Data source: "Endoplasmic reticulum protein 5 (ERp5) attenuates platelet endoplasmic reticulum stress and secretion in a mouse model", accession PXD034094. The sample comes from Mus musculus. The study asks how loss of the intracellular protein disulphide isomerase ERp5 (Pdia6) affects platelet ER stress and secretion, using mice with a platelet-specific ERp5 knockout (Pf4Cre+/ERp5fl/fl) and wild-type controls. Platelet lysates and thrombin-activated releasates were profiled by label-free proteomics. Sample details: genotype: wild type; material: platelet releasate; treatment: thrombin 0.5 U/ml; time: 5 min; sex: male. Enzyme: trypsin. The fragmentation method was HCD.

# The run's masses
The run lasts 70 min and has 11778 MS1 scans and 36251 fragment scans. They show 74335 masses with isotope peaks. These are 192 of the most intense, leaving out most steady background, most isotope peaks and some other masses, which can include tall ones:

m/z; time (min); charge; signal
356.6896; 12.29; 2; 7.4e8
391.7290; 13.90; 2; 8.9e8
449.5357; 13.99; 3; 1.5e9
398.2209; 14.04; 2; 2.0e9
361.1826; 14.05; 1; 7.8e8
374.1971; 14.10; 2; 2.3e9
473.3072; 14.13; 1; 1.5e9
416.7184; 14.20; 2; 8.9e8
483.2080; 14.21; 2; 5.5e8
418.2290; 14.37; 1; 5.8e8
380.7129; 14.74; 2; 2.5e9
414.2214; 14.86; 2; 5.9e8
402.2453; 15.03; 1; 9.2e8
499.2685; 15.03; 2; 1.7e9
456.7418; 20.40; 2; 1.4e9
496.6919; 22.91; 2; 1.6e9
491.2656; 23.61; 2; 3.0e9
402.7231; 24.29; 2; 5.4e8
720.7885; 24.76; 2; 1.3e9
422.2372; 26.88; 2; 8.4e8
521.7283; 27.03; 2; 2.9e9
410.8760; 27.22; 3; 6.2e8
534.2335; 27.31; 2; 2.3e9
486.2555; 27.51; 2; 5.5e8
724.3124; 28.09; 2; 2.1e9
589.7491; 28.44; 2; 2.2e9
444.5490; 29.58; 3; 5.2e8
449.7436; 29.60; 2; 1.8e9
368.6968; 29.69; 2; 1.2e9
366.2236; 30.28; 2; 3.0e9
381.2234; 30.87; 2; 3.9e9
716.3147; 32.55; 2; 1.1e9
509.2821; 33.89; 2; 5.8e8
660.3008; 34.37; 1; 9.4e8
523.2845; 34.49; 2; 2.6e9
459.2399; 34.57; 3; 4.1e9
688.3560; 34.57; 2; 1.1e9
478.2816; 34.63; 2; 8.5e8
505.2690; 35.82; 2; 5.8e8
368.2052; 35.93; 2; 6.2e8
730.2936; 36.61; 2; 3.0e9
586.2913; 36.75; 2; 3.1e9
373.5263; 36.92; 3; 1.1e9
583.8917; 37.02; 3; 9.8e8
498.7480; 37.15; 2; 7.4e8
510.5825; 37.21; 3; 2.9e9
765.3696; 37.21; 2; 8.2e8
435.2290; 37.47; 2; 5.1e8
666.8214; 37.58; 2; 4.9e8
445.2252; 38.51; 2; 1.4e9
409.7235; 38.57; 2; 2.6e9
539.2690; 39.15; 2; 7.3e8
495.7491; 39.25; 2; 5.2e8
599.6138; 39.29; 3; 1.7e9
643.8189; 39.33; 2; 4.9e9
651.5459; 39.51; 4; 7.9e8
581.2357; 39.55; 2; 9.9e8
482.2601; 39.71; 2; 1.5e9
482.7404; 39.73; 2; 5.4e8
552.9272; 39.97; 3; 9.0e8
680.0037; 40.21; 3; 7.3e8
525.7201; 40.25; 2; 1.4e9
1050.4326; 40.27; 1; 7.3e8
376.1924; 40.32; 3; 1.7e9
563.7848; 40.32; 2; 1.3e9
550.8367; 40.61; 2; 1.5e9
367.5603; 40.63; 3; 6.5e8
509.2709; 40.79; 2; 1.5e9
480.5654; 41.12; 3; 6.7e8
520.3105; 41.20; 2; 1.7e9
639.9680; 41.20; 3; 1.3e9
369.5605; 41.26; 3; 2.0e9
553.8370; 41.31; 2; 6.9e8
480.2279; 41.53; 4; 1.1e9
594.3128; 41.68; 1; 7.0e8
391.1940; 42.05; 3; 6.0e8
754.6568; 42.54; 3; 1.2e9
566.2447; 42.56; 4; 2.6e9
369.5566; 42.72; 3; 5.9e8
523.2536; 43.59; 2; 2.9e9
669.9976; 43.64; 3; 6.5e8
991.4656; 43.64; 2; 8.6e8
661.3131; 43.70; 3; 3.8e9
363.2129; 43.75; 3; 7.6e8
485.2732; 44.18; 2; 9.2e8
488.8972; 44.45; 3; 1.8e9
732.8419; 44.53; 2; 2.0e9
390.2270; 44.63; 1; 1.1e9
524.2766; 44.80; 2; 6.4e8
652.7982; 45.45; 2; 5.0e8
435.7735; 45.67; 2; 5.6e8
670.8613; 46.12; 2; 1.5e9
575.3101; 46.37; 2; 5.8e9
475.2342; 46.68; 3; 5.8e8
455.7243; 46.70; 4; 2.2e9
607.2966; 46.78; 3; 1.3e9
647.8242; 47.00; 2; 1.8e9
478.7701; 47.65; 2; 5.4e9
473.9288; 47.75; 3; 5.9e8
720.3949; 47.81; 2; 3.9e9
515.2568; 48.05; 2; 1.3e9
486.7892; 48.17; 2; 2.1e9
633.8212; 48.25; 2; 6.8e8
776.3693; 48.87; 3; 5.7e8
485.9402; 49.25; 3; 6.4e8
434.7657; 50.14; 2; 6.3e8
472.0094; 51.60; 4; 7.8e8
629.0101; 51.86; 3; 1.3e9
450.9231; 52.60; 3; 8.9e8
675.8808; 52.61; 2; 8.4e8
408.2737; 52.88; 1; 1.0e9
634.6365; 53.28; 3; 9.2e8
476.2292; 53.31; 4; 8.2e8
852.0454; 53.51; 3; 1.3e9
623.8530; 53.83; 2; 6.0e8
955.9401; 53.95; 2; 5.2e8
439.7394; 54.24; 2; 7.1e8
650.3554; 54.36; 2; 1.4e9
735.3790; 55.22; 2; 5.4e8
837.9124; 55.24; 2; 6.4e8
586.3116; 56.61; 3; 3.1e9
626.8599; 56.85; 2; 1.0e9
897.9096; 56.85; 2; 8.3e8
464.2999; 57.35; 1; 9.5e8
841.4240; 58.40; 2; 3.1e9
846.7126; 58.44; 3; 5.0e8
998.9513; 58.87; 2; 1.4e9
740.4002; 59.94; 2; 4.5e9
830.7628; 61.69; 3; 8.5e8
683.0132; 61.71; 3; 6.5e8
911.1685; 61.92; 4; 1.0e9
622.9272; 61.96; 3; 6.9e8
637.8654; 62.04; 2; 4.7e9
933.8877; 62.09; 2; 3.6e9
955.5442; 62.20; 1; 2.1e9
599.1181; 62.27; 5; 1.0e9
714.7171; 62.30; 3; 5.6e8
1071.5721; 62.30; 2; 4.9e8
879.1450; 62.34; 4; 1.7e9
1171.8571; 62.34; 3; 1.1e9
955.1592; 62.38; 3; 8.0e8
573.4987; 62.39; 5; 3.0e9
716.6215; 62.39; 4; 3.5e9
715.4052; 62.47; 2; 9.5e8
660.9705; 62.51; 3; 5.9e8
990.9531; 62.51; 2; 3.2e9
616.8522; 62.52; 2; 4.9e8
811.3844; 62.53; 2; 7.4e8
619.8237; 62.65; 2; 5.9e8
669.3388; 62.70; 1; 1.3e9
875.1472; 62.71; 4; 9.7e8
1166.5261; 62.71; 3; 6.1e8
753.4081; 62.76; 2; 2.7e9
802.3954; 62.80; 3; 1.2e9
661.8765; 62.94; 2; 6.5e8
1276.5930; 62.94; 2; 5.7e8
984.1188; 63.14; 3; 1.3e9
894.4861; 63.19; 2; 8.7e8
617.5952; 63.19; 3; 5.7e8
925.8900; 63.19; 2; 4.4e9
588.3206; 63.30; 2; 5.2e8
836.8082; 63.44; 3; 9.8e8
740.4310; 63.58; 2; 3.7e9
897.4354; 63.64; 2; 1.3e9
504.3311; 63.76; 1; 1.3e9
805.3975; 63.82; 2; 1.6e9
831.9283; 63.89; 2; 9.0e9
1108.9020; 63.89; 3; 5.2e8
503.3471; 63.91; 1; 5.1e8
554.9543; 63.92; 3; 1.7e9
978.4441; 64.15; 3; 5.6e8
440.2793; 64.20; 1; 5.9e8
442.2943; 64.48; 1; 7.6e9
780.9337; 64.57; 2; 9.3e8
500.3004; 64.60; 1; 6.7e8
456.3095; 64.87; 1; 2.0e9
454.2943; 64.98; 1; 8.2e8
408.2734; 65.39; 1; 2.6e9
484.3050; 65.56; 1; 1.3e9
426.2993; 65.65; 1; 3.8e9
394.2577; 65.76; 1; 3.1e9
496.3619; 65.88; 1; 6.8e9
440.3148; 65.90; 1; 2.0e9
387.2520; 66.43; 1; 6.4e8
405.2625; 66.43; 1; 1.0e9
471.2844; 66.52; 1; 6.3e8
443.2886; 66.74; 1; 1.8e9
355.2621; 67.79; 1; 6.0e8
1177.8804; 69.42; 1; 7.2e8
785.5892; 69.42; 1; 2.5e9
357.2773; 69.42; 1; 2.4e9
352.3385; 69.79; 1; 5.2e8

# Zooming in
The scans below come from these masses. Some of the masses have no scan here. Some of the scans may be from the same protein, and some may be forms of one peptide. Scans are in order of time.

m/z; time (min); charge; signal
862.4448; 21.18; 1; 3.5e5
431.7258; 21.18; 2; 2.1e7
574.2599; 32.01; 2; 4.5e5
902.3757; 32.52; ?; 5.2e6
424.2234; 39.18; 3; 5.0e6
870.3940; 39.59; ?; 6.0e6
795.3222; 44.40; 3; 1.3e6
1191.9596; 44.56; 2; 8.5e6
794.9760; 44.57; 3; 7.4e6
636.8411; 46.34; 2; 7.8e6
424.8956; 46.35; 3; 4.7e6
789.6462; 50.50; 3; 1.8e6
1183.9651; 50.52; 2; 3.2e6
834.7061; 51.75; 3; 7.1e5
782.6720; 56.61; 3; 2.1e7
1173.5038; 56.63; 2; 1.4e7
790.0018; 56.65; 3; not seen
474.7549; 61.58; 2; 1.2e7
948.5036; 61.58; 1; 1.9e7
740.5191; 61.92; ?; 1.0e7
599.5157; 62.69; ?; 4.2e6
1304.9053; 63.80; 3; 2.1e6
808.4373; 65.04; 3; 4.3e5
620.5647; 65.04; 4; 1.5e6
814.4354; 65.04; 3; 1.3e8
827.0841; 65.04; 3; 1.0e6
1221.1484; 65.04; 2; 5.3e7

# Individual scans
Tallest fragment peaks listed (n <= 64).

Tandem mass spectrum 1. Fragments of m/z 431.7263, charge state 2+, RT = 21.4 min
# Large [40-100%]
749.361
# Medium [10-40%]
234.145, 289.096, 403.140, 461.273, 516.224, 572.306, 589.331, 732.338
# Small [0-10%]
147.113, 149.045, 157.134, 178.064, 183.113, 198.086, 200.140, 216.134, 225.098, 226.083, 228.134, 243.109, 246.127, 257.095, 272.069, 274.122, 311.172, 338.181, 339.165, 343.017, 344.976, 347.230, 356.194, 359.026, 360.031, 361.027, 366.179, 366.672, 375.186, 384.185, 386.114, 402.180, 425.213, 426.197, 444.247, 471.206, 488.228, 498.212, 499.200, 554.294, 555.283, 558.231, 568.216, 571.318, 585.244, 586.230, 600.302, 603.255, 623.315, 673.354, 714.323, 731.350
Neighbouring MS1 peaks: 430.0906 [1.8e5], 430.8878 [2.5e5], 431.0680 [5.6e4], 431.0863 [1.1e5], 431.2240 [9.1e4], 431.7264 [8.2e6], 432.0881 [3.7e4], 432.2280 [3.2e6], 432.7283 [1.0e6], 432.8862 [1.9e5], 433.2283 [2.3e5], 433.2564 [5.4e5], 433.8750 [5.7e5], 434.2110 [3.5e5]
Labelled peaks: y1 = 147.11; int NL-CO = 200.14; y2-H2O = 216.13; int NL = 228.13; y2 = 234.15; int QN = 243.11; a2 = 246.13; b2 = 274.12; int C[Carbamidomethyl]Q = 289.10; y3 = 347.23; int QNL = 356.19; y6-H2O++ = 366.18; y6-NH3++ = 366.67; y6++ = 375.19; b3 = 402.18; int C[Carbamidomethyl]QN = 403.14; y4-NH3 = 444.25; y4 = 461.27; a4 = 488.23; b4-H2O = 498.21; b4-NH3 = 499.20; b4 = 516.22; y5-H2O = 571.32; y5-NH3 = 572.31; y5 = 589.33; y6-H2O = 731.35; y6-NH3 = 732.34; y6 = 749.36
Peptide candidates:
  IC[Carbamidomethyl]QNLSK [99%]
From: Vitamin D-binding protein (Gc, P21614)

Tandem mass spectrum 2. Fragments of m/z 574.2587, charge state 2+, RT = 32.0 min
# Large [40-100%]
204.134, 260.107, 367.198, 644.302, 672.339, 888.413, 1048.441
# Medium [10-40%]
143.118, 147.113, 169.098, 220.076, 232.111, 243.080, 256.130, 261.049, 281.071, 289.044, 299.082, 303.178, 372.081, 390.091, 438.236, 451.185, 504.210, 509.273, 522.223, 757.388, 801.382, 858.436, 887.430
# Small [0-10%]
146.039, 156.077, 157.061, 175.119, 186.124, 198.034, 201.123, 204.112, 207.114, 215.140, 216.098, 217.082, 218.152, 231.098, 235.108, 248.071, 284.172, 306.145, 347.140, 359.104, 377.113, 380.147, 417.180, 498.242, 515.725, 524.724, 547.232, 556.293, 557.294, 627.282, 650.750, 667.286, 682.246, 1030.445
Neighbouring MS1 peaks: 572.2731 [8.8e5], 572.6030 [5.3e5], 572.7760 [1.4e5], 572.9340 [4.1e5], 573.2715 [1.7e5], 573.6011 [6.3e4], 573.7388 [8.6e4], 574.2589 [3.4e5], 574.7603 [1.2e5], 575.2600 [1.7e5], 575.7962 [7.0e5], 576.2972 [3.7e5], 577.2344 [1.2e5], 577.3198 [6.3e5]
Labelled peaks: y1 = 147.11; y2-H2O = 186.12; y2 = 204.13; int YA-CO = 207.11; int SQ[Deamidated] = 217.08; int C[Carbamidomethyl]S-CO = 220.08; a2 = 232.11; int YA = 235.11; int C[Carbamidomethyl]S = 248.07; b2 = 260.11; int YAA = 306.15; b3 = 347.14; int C[Carbamidomethyl]SQ[Deamidated]-H2O = 359.10; y3 = 367.20; int C[Carbamidomethyl]SQ[Deamidated] = 377.11; int SQ[Deamidated]Y = 380.15; y4 = 438.24; int SQ[Deamidated]YA = 451.19; y5 = 509.27; y9-H2O++ = 515.73; y9++ = 524.72; y6 = 672.34; y7 = 801.38; y8 = 888.41; y9 = 1048.44
Peptide candidates:
  VC[Carbamidomethyl]SQ[Deamidated]YAAYGK [99%]
From: Vitamin D-binding protein (Gc, P21614)

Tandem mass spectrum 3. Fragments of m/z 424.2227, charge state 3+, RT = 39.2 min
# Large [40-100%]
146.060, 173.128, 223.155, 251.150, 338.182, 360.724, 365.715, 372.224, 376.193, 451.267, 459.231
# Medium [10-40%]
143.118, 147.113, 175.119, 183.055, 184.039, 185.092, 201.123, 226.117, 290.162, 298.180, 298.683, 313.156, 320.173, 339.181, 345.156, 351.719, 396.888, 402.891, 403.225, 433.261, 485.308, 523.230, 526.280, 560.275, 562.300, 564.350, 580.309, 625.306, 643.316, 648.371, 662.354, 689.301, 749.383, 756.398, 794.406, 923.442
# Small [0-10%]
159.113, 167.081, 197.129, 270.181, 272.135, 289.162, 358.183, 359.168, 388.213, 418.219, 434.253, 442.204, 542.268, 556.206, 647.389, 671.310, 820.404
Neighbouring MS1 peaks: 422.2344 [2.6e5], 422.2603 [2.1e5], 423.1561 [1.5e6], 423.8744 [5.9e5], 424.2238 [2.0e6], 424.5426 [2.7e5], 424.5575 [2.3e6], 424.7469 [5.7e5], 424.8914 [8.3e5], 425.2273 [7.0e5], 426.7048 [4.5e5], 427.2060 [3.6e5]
Labelled peaks: y1 = 175.12; a2 = 223.16; b2 = 251.15; y2-NH3 = 272.14; y2 = 289.16; b3-H2O = 320.17; b3 = 338.18; y6-H2O++ = 345.16; y3-H2O = 358.18; y3-NH3 = 359.17; b7-H2O++ = 365.72; y3 = 376.19; prec-CH4SO+++ = 402.89; prec-CH4SO+++ isotope = 403.23; prec-H2O+++ = 418.22; b4 = 451.27; y4-CH4SO = 459.23; y4 = 523.23; y5-CH4SO = 542.27; b5 = 564.35; y6-CH4SO = 643.32; b6-H2O = 647.39; y6-H2O = 689.30; y7-CH4SO = 756.40; y7 = 820.40
Peptide candidates:
  HLSLLTT[Dehydrated]M[Oxidation]SNR [50%]
  HLSLLT[Dehydrated]TM[Oxidation]SNR [40%]
From: Vitamin D-binding protein (Gc, P21614)

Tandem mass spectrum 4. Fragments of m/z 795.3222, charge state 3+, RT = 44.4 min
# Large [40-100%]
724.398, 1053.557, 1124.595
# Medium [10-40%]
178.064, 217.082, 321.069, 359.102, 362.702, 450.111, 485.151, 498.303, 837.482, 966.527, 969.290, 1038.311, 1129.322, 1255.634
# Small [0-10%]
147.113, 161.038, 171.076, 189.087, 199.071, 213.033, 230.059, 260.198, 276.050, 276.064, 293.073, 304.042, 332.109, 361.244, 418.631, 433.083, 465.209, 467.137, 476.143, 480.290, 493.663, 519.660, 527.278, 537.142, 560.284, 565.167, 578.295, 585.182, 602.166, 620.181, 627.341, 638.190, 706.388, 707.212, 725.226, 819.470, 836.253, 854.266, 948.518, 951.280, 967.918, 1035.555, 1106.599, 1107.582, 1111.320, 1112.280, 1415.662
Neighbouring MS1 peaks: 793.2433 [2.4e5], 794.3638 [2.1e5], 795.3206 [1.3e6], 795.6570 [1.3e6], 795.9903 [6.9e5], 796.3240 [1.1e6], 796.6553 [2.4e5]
Labelled peaks: y1 = 147.11; int ST-H2O = 171.08; int ST = 189.09; int ES-H2O = 199.07; int ES = 217.08; y2 = 260.20; int DC[Carbamidomethyl] = 276.06; a2 = 293.07; b2 = 321.07; int SED = 332.11; y3 = 361.24; y6++ = 362.70; b3 = 450.11; int PEHT = 465.21; y4-H2O = 480.29; y4 = 498.30; y9++ = 527.28; b4 = 537.14; int PEHTI = 578.30; b5-H2O = 620.18; y5 = 627.34; b5 = 638.19; y6-H2O = 706.39; b6-H2O = 707.21; y6 = 724.40; b6 = 725.23; y7-H2O = 819.47; b7-H2O = 836.25; y7 = 837.48; b7 = 854.27; y8-H2O = 948.52; b8-H2O = 951.28; y8 = 966.53; y17++ = 967.92; b8 = 969.29; y9-H2O = 1035.56; y9 = 1053.56; b9-H2O = 1111.32; y10 = 1124.60; b9 = 1129.32; y11 = 1255.63; y12 = 1415.66
Peptide candidates:
  C[Carbamidomethyl]C[Carbamidomethyl]ESTSEDC[Carbamidomethyl]MASELPEHTIK [99%]
From: Vitamin D-binding protein (Gc, P21614)

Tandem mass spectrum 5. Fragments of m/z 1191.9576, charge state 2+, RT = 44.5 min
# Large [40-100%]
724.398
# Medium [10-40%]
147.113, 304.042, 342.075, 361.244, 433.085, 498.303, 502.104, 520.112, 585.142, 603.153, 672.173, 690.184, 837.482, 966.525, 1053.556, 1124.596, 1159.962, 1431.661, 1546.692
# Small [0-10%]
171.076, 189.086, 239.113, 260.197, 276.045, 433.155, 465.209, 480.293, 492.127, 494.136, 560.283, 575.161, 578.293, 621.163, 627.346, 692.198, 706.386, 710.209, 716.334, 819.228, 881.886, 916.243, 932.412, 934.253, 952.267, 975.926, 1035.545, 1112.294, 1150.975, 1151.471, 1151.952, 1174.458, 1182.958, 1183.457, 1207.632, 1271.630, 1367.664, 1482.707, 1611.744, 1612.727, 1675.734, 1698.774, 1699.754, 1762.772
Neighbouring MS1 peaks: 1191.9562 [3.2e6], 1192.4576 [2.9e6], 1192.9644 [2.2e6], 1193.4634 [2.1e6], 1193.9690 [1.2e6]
Relative to scan 4, this peptide measures about 1.04 Da lighter. Recurring here: scan 4's y3, y4, y5, y6, y7, y8, y9 and y10.
Labelled peaks: y1 = 147.11; int ST-H2O = 171.08; int ST = 189.09; int HT = 239.11; y2 = 260.20; a2 = 276.05; b2 = 304.04; y3 = 361.24; b3 = 433.09; int TSED = 433.16; int PEHT = 465.21; y4-H2O = 480.29; int DC[Carbamidomethyl]M[Oxidation]A = 494.14; y4 = 498.30; b4-H2O = 502.10; b4 = 520.11; int PEHTI = 578.29; b5-H2O = 603.15; b5 = 621.16; y5 = 627.35; b6-H2O = 690.18; y6-H2O = 706.39; y12++ = 716.33; y6 = 724.40; b7-H2O = 819.23; y7 = 837.48; y15++ = 881.89; y16++ = 932.41; b8-H2O = 934.25; b8 = 952.27; y8 = 966.53; y17++ = 975.93; y9-H2O = 1035.55; y9 = 1053.56; b9 = 1112.29; y10 = 1124.60; prec-CH4SO++ = 1159.96; prec-H2O++ = 1182.96; prec-NH3++ = 1183.46; y11-CH4SO = 1207.63; y11 = 1271.63; y12-CH4SO = 1367.66; y12 = 1431.66; y13 = 1546.69; y14 = 1675.73; y15-CH4SO = 1698.77; y15 = 1762.77
Peptide candidates:
  C[Pyro-carbamidomethyl]C[Carbamidomethyl]ESTSEDC[Carbamidomethyl]M[Oxidation]ASELPEHTIK [90%]
From: Vitamin D-binding protein (Gc, P21614)

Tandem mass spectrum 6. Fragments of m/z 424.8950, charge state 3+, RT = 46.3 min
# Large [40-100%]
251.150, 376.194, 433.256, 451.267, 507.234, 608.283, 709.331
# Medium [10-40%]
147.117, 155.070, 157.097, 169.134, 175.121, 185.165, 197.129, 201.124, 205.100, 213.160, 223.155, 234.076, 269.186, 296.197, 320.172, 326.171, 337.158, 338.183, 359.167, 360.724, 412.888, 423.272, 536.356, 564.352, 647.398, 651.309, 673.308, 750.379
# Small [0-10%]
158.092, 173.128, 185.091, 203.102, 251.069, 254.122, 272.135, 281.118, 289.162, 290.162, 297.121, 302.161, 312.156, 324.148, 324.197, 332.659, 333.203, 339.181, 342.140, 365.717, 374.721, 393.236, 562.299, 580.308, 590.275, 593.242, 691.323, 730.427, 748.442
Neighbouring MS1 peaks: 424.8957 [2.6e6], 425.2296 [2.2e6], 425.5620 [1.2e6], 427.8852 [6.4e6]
Labelled peaks: y1-NH3 = 158.09; int LS-CO = 173.13; y1 = 175.12; int TT-H2O = 185.09; int LS = 201.12; int TT = 203.10; a2 = 223.16; b2 = 251.15; y4++ = 254.12; y2-NH3 = 272.14; y2 = 289.16; b3-H2O = 320.17; b6-H2O++ = 324.20; b6++ = 333.20; b3 = 338.18; y3-NH3 = 359.17; b7-H2O++ = 374.72; y3 = 376.19; a4 = 423.27; b4-H2O = 433.26; b4 = 451.27; y4 = 507.23; a5 = 536.36; b5 = 564.35; y5-H2O = 590.28; y5 = 608.28; y6-H2O = 691.32; y6 = 709.33; b7-H2O = 748.44
Peptide candidates:
  HLSLLTTMSNR [99%]
From: Vitamin D-binding protein (Gc, P21614)

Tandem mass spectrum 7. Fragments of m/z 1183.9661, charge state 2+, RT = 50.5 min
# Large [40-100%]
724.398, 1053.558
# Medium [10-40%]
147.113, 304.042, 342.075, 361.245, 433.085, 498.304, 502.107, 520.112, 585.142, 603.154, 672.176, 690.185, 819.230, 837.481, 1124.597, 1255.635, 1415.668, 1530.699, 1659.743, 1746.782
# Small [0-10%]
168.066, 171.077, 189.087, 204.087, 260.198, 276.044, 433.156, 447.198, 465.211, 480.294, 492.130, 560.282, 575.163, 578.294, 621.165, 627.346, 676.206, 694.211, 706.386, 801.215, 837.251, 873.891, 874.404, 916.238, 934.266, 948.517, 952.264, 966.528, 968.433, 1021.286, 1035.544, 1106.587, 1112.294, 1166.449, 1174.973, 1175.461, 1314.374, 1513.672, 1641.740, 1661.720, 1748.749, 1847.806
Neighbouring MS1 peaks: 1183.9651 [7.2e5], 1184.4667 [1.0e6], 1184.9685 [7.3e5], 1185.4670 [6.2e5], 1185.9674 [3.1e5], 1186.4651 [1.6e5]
Against scan 5, this peptide measures about 15.98 Da lighter. The peaks in common include that scan's y3, y4, y5, y6, y7, y8, y9 and y10. Moved by the same mass: scan 5's y11 to 1255.64, y12 to 1415.67, y13 to 1530.70, y14 to 1659.74, y15 to 1746.78.
Labelled peaks: y1 = 147.11; int ST-H2O = 171.08; int ST = 189.09; y2 = 260.20; a2 = 276.04; b2 = 304.04; y3 = 361.25; b3 = 433.09; int TSED = 433.16; int PEHT = 465.21; y4-H2O = 480.29; y4 = 498.30; b4-H2O = 502.11; b4 = 520.11; int PEHTI = 578.29; b5-H2O = 603.15; b5 = 621.17; y5 = 627.35; b6-H2O = 690.19; y6-H2O = 706.39; y6 = 724.40; b7-H2O = 819.23; y7 = 837.48; y15++ = 873.89; b8-H2O = 934.27; y8-H2O = 948.52; b8 = 952.26; y8 = 966.53; y9-H2O = 1035.54; y9 = 1053.56; y10-H2O = 1106.59; b9 = 1112.29; y10 = 1124.60; prec-H2O++ = 1174.97; prec-NH3++ = 1175.46; y11 = 1255.64; b11 = 1314.37; y12 = 1415.67; y13-NH3 = 1513.67; y13 = 1530.70; y14-H2O = 1641.74; y14 = 1659.74; y15 = 1746.78; y16 = 1847.81
Peptide candidates:
  C[Pyro-carbamidomethyl]C[Carbamidomethyl]ESTSEDC[Carbamidomethyl]MASELPEHTIK [90%]
From: Vitamin D-binding protein (Gc, P21614)

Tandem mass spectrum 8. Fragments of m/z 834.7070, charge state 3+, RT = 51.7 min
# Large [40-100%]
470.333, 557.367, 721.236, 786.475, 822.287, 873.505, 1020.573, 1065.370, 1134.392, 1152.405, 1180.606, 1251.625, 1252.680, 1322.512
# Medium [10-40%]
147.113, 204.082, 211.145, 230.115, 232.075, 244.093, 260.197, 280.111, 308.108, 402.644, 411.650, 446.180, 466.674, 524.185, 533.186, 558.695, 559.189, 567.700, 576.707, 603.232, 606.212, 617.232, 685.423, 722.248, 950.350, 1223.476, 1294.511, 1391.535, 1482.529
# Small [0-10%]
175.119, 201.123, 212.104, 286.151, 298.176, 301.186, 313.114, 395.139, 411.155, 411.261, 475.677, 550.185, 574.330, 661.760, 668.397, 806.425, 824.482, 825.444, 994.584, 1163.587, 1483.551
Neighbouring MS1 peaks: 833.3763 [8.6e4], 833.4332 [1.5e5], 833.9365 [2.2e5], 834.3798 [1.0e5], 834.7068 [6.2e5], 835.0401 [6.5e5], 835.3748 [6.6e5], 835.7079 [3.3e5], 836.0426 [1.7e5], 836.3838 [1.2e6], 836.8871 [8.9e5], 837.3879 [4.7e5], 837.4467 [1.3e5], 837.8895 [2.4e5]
Labelled peaks: y1 = 147.11; int AC[Carbamidomethyl]-CO = 204.08; int PL = 211.15; int TQ-H2O = 212.10; int TQ = 230.12; int AC[Carbamidomethyl] = 232.08; int QD = 244.09; y2 = 260.20; int C[Carbamidomethyl]F-CO = 280.11; b2 = 286.15; int SPL = 298.18; int C[Carbamidomethyl]F = 308.11; int C[Carbamidomethyl]FS = 395.14; b6-H2O++ = 402.64; int SPLL = 411.26; b6++ = 411.65; b3 = 446.18; b7-H2O++ = 466.67; y4 = 470.33; b7++ = 475.68; b8-H2O++ = 524.19; b8++ = 533.19; y5 = 557.37; b9-H2O++ = 567.70; b9++ = 576.71; b4 = 606.21; b10-H2O++ = 617.23; b11++ = 661.76; y6-NH3 = 668.40; y6 = 685.42; b5 = 721.24; y7 = 786.48; b6 = 822.29; y8 = 873.51; b7 = 950.35; y9 = 1020.57; b8 = 1065.37; b9-H2O = 1134.39; b9 = 1152.41; y10-NH3 = 1163.59; y10 = 1180.61; a11 = 1294.51; b11 = 1322.51; b12 = 1482.53
Peptide candidates:
  REC[Carbamidomethyl]C[Carbamidomethyl]DTQDSVAC[Carbamidomethyl]FSTQSPLLK [99%]
From: Vitamin D-binding protein (Gc, P21614)

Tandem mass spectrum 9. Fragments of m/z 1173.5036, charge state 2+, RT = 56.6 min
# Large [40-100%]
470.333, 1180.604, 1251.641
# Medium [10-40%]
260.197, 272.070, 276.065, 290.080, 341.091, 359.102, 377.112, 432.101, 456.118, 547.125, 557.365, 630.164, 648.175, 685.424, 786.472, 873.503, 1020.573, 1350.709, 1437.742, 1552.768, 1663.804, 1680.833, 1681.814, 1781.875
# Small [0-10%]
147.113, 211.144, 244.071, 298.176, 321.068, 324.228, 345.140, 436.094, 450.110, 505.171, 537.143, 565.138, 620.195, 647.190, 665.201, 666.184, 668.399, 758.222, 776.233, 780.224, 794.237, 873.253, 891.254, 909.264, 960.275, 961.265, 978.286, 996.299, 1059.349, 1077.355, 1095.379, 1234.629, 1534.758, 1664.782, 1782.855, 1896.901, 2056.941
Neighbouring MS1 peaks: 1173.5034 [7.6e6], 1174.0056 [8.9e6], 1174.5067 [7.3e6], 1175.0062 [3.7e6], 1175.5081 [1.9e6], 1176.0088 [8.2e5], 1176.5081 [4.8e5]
Against scan 8, this peptide measures about 156.11 Da lighter. Recurring here: scan 8's y2, y4, y5, y6, y7, y8, y9 and y10. Moved by the same mass: that scan's b3 to 290.08 (b2 here), b4 to 450.11 (b3 here), b5 to 565.14 (b4 here), b6 to 666.18 (b5 here), b7 to 794.24 (b6 here).
Labelled peaks: y1 = 147.11; int PL = 211.14; y2 = 260.20; b2-H2O = 272.07; int C[Carbamidomethyl]D = 276.07; b2 = 290.08; int SPL = 298.18; int C[Carbamidomethyl]C[Carbamidomethyl] = 321.07; int PLL = 324.23; int DTQ = 345.14; int C[Carbamidomethyl]DT-H2O = 359.10; int C[Carbamidomethyl]DT = 377.11; b3-H2O = 432.10; int C[Carbamidomethyl]C[Carbamidomethyl]D = 436.09; b3 = 450.11; y4 = 470.33; int C[Carbamidomethyl]DTQ = 505.17; a4 = 537.14; b4-H2O = 547.13; y5 = 557.37; b4 = 565.14; b5-H2O = 648.18; b5 = 666.18; y6-NH3 = 668.40; y6 = 685.42; b6-H2O = 776.23; y7 = 786.47; b6 = 794.24; y8 = 873.50; b7-H2O = 891.25; b7 = 909.26; b8-H2O = 978.29; b8 = 996.30; y9 = 1020.57; b9-H2O = 1077.36; b9 = 1095.38; y10 = 1180.60; y11 = 1251.64; y12 = 1350.71; y13 = 1437.74; y14-H2O = 1534.76; y14 = 1552.77; y15-NH3 = 1663.80; y15 = 1680.83; y16 = 1781.88; y17 = 1896.90; y18 = 2056.94
Peptide candidates:
  EC[Carbamidomethyl]C[Carbamidomethyl]DTQDSVAC[Carbamidomethyl]FSTQSPLLK [99%]
From: Vitamin D-binding protein (Gc, P21614)

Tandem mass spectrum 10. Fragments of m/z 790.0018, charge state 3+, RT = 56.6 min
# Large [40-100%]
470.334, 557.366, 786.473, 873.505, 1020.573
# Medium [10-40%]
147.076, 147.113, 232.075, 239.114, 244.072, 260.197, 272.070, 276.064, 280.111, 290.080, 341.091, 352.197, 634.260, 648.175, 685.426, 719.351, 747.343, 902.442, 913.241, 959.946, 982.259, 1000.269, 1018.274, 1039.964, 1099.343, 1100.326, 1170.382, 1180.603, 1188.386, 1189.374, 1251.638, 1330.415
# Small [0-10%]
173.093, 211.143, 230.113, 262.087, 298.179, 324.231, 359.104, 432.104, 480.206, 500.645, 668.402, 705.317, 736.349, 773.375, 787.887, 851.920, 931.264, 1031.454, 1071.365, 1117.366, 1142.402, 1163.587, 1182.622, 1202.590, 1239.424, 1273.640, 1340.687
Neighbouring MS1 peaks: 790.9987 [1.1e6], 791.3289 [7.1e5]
Compared with scan 9, this peptide measures about 21.99 Da heavier. The peaks in common include scan 9's y4, y5, y6, y7, y8, y9, y10 and y11. Shifted by that mass: that scan's b7 to 931.26, b8 to 1018.27, b9 to 1117.37.
Labelled peaks: y1 = 147.11; int PL = 211.14; int TQ = 230.11; int AC[Carbamidomethyl] = 232.08; y2 = 260.20; a2 = 262.09; b2-H2O = 272.07; int C[Carbamidomethyl]D = 276.06; b2 = 290.08; int SPL = 298.18; int PLL = 324.23; b3-H2O = 432.10; y4 = 470.33; y5 = 557.37; b5-H2O = 648.18; y6-NH3 = 668.40; y6 = 685.43; y7 = 786.47; y14++ = 787.89; y8 = 873.51; y16++ = 902.44; b7-H2O = 913.24; b7 = 931.26; y17++ = 959.95; b8-H2O = 1000.27; b8 = 1018.27; y9 = 1020.57; y18-NH3++ = 1031.45; y18++ = 1039.96; b9-H2O = 1099.34; b9-NH3 = 1100.33; b9 = 1117.37; y10-NH3 = 1163.59; b10-H2O = 1170.38; y10 = 1180.60; b10 = 1188.39; y11 = 1251.64; b11-H2O = 1330.42
Peptide candidates:
  EC[Carbamidomethyl]C[Carbamidomethyl]DTQDSVAC[Carbamidomethyl]FSTQSPLLK plus a sodium ion in place of a proton (+21.982 Da), site not determined [90%]
From: Vitamin D-binding protein (Gc, P21614)

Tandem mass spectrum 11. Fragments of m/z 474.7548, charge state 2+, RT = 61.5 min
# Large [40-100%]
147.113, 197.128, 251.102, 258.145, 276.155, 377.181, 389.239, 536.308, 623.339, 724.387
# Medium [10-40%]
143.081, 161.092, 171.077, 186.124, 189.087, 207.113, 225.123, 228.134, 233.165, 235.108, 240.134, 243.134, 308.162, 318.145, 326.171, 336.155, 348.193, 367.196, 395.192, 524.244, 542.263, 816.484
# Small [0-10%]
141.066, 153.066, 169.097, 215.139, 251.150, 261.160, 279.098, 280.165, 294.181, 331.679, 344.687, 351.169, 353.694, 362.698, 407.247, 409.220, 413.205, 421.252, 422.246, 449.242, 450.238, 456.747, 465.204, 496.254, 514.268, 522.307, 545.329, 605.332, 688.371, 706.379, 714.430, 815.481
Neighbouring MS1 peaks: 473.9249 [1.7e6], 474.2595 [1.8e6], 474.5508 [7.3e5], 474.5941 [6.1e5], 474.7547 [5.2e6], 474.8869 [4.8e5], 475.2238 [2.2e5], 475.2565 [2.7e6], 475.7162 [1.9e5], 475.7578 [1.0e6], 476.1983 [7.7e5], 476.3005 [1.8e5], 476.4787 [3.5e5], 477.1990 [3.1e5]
Labelled peaks: y1 = 147.11; int TS-CO = 161.09; int TS-H2O = 171.08; int TS = 189.09; a2 = 197.13; b2-H2O = 207.11; int LT = 215.14; b2 = 225.12; int FI-CO = 233.17; int SF = 235.11; int IE = 243.13; y2-H2O = 258.15; int FI = 261.16; y2 = 276.16; b3-H2O = 308.16; int TSF-H2O = 318.15; b3 = 326.17; int TSF = 336.16; int SFI = 348.19; y6-H2O++ = 353.69; y6++ = 362.70; y3 = 389.24; b4-H2O = 395.19; b4 = 413.21; int LTSF = 449.24; y4 = 536.31; b5-H2O = 542.26; y5-H2O = 605.33; y5 = 623.34; y6-H2O = 706.38; y6 = 724.39
Peptide candidates:
  [Gln->pyro-Glu]-QLTSFIEK [99%]
From: Vitamin D-binding protein (Gc, P21614)

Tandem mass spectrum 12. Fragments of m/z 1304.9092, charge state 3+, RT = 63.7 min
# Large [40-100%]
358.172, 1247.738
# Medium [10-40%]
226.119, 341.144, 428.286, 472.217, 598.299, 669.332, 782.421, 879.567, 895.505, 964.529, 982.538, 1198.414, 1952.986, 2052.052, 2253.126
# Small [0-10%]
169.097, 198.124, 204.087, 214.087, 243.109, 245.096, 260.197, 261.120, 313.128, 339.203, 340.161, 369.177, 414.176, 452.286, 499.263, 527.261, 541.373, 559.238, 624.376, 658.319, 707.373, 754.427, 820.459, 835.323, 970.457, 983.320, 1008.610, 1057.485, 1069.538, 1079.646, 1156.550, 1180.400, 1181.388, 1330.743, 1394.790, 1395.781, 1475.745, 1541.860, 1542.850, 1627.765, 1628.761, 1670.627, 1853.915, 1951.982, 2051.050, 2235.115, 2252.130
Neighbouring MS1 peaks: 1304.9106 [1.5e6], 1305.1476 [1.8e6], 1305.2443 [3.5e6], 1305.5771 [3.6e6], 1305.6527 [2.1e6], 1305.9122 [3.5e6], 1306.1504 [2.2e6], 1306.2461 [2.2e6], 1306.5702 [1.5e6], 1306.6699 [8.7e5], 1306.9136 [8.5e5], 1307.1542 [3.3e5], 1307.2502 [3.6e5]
Labelled peaks: y2 = 260.20; int PLQ = 339.20; int PAAE = 369.18; y4 = 428.29; int PLQL = 452.29; y5 = 541.37; y12++ = 624.38; y8 = 879.57; b7 = 983.32; y9 = 1008.61; y10 = 1079.65; b9-H2O = 1180.40; b9-NH3 = 1181.39; b9 = 1198.41; y12 = 1247.74
Peptide candidates:
  FEEC[Carbamidomethyl]C[Carbamidomethyl]QENTPM[Oxidation]NIFMC[Carbamidomethyl]TYFM[Oxidation]PAAEPLQLPAIK [75%]
  FEEC[Carbamidomethyl]C[Carbamidomethyl]QENTPMNIFM[Oxidation]C[Carbamidomethyl]TYFM[Oxidation]PAAEPLQLPAIK [15%]
From: Vitamin D-binding protein (Gc, P21614)

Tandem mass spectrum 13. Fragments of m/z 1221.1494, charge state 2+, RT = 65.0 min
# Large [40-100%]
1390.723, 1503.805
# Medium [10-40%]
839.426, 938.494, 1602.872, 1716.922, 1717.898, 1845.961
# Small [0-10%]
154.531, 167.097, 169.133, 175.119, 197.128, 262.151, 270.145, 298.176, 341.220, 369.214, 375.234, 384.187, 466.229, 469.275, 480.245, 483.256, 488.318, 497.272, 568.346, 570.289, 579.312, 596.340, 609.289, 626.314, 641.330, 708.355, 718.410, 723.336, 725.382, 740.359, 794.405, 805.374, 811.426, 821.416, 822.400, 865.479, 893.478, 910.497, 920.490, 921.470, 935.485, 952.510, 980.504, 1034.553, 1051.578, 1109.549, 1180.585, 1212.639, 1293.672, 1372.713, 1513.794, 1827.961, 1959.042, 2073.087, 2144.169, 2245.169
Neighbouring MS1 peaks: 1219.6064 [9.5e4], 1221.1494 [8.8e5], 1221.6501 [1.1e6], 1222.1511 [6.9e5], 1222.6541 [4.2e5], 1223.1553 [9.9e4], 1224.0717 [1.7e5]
Labelled peaks: a2 = 169.13; y1 = 175.12; b2 = 197.13; y2 = 262.15; int PTA = 270.15; b3 = 298.18; a4 = 341.22; b4 = 369.21; y3 = 375.23; int PTAN = 384.19; b5-NH3 = 466.23; b5 = 483.26; y4 = 488.32; int PTANL = 497.27; a6 = 568.35; b6-NH3 = 579.31; b6 = 596.34; int PTANLE = 626.31; b7-NH3 = 708.36; y6 = 718.41; b7 = 725.38; a8 = 811.43; b8-H2O = 821.42; b8-NH3 = 822.40; b8 = 839.43; y7 = 865.48; a9 = 910.50; b9-H2O = 920.49; b9-NH3 = 921.47; b9 = 938.49; y8 = 980.50; b10-NH3 = 1034.55; b10 = 1051.58; y9 = 1109.55; y10 = 1180.59; prec-NH3++ = 1212.64; y11 = 1293.67; y12-H2O = 1372.71; y12 = 1390.72; y13 = 1503.81; y14 = 1602.87; y15 = 1716.92; y16-H2O = 1827.96; y16 = 1845.96; y17 = 1959.04; y18 = 2073.09; y20 = 2245.17
Peptide candidates:
  VPTANLENVLPLAEDFTEILSR [99%]
From: Vitamin D-binding protein (Gc, P21614)

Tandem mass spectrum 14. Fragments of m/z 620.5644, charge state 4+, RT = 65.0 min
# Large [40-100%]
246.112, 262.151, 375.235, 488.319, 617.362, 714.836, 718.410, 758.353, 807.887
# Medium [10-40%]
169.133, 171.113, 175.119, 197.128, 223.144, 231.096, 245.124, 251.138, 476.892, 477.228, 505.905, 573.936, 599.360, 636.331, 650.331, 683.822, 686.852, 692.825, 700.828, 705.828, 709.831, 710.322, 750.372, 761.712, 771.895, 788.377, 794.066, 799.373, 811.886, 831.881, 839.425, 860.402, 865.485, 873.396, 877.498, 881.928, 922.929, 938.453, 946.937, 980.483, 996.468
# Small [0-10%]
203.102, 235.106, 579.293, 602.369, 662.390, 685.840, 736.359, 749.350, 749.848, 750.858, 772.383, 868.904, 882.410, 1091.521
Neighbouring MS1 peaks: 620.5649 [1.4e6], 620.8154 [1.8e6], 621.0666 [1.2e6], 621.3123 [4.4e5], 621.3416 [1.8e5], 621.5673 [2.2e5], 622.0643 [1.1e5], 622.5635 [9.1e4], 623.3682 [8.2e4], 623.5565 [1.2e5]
Relative to scan 13, this peptide measures about 37.94 Da heavier. Recurring here: scan 13's b2, b8, y1, y2, y3, y4, y6 and y7.
Labelled peaks: a2 = 169.13; y1 = 175.12; b2 = 197.13; int TE-CO = 203.10; int TE = 231.10; y2-NH3 = 245.12; y2 = 262.15; y3 = 375.24; y4 = 488.32; y5 = 617.36; y12-H2O++ = 705.83; y12++ = 714.84; y6 = 718.41; b8 = 839.43; y7 = 865.49
Peptide candidates:
  VPTANLENVLPLAEDFTEILSR + a calcium ion in place of two protons (+37.947 Da) (site open) [90%]
From: Vitamin D-binding protein (Gc, P21614)

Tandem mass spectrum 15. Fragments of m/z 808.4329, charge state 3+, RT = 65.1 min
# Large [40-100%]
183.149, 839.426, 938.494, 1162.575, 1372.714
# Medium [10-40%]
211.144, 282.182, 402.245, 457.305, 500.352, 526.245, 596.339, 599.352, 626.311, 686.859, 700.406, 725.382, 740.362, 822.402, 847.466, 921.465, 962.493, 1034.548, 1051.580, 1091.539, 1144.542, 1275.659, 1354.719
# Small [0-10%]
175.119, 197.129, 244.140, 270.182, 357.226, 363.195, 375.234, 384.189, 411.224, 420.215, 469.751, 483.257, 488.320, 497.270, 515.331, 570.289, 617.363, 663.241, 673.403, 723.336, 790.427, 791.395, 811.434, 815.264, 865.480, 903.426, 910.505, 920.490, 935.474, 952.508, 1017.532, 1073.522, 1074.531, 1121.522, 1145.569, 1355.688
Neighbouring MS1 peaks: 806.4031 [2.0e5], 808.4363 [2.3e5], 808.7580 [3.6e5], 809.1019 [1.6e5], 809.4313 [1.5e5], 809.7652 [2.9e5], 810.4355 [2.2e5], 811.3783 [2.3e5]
Labelled peaks: none
Peptide candidates: unassigned

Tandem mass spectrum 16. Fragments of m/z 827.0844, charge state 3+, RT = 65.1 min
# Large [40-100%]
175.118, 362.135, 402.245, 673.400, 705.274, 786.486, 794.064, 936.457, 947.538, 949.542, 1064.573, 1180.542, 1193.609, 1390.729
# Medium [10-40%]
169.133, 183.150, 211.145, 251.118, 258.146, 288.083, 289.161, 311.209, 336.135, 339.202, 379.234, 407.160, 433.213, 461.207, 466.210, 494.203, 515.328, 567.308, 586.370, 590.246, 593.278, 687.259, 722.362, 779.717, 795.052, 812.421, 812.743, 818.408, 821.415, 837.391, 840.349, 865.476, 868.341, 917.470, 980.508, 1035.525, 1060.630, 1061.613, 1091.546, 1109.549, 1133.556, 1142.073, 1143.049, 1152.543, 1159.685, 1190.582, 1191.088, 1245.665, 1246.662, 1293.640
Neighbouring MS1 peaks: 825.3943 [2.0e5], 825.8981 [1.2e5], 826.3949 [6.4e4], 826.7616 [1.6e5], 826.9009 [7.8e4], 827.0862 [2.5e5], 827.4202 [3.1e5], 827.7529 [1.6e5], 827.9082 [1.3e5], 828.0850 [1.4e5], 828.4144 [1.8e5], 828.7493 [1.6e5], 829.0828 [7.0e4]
Labelled peaks: a2 = 169.13; y1 = 175.12; y21+++ = 794.06; prec-NH3+++ = 821.42; y7 = 865.48; y8 = 980.51; y19++ = 1091.55; y9 = 1109.55; y20-NH3++ = 1133.56; y20++ = 1142.07; y21++ = 1190.58; y21++ isotope = 1191.09; y12 = 1390.73
Peptide candidates:
  VPTANLENVLPLAEDFTEILSR, carrying a calcium ion in place of two protons (+37.947 Da) at an undetermined site [40%]
From: Vitamin D-binding protein (Gc, P21614), if the peptide is right

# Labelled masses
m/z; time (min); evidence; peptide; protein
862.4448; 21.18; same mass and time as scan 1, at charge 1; IC[Carbamidomethyl]QNLSK; Gc
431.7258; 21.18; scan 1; IC[Carbamidomethyl]QNLSK; Gc
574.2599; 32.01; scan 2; VC[Carbamidomethyl]SQ[Deamidated]YAAYGK; Gc
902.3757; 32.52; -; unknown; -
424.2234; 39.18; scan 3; HLSLLTT[Dehydrated]M[Oxidation]SNR (site uncertain); Gc
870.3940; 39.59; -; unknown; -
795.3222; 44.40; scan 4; C[Carbamidomethyl]C[Carbamidomethyl]ESTSEDC[Carbamidomethyl]MASELPEHTIK; Gc
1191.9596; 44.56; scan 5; C[Pyro-carbamidomethyl]C[Carbamidomethyl]ESTSEDC[Carbamidomethyl]M[Oxidation]ASELPEHTIK; Gc
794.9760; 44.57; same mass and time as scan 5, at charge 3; C[Pyro-carbamidomethyl]C[Carbamidomethyl]ESTSEDC[Carbamidomethyl]M[Oxidation]ASELPEHTIK; Gc
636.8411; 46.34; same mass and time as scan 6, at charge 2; HLSLLTTMSNR; Gc
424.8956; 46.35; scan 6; HLSLLTTMSNR; Gc
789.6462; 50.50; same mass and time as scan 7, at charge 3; C[Pyro-carbamidomethyl]C[Carbamidomethyl]ESTSEDC[Carbamidomethyl]MASELPEHTIK; Gc
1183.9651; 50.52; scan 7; C[Pyro-carbamidomethyl]C[Carbamidomethyl]ESTSEDC[Carbamidomethyl]MASELPEHTIK; Gc
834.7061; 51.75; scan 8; REC[Carbamidomethyl]C[Carbamidomethyl]DTQDSVAC[Carbamidomethyl]FSTQSPLLK; Gc
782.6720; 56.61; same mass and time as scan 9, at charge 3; EC[Carbamidomethyl]C[Carbamidomethyl]DTQDSVAC[Carbamidomethyl]FSTQSPLLK; Gc
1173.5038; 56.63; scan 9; EC[Carbamidomethyl]C[Carbamidomethyl]DTQDSVAC[Carbamidomethyl]FSTQSPLLK; Gc
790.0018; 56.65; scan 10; EC[Carbamidomethyl]C[Carbamidomethyl]DTQDSVAC[Carbamidomethyl]FSTQSPLLK plus a sodium ion in place of a proton (+21.982 Da), site not determined; Gc
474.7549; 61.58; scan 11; [Gln->pyro-Glu]-QLTSFIEK; Gc
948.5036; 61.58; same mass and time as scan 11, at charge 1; [Gln->pyro-Glu]-QLTSFIEK; Gc
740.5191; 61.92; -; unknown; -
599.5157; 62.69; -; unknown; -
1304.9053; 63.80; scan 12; FEEC[Carbamidomethyl]C[Carbamidomethyl]QENTPM[Oxidation]NIFMC[Carbamidomethyl]TYFM[Oxidation]PAAEPLQLPAIK (site uncertain); Gc
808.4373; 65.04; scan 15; unknown; -
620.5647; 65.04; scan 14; VPTANLENVLPLAEDFTEILSR + a calcium ion in place of two protons (+37.947 Da) (site open); Gc
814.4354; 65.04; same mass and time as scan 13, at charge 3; VPTANLENVLPLAEDFTEILSR; Gc
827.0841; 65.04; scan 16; VPTANLENVLPLAEDFTEILSR, carrying a calcium ion in place of two protons (+37.947 Da) at an undetermined site (only a guess); Gc, if the peptide is right
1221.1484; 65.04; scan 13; VPTANLENVLPLAEDFTEILSR; Gc

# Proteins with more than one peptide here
- Scans 1, 2, 3, 4, 5, 6, 7, 8, 9, 10, 11, 12, 13 and 14: 9 peptides of Vitamin D-binding protein (Gc, P21614). These scans cover residues 208-228, 243-291, 296-327, 373-393 and 395-402 of its 476 residues. Scan 16 may belong here too.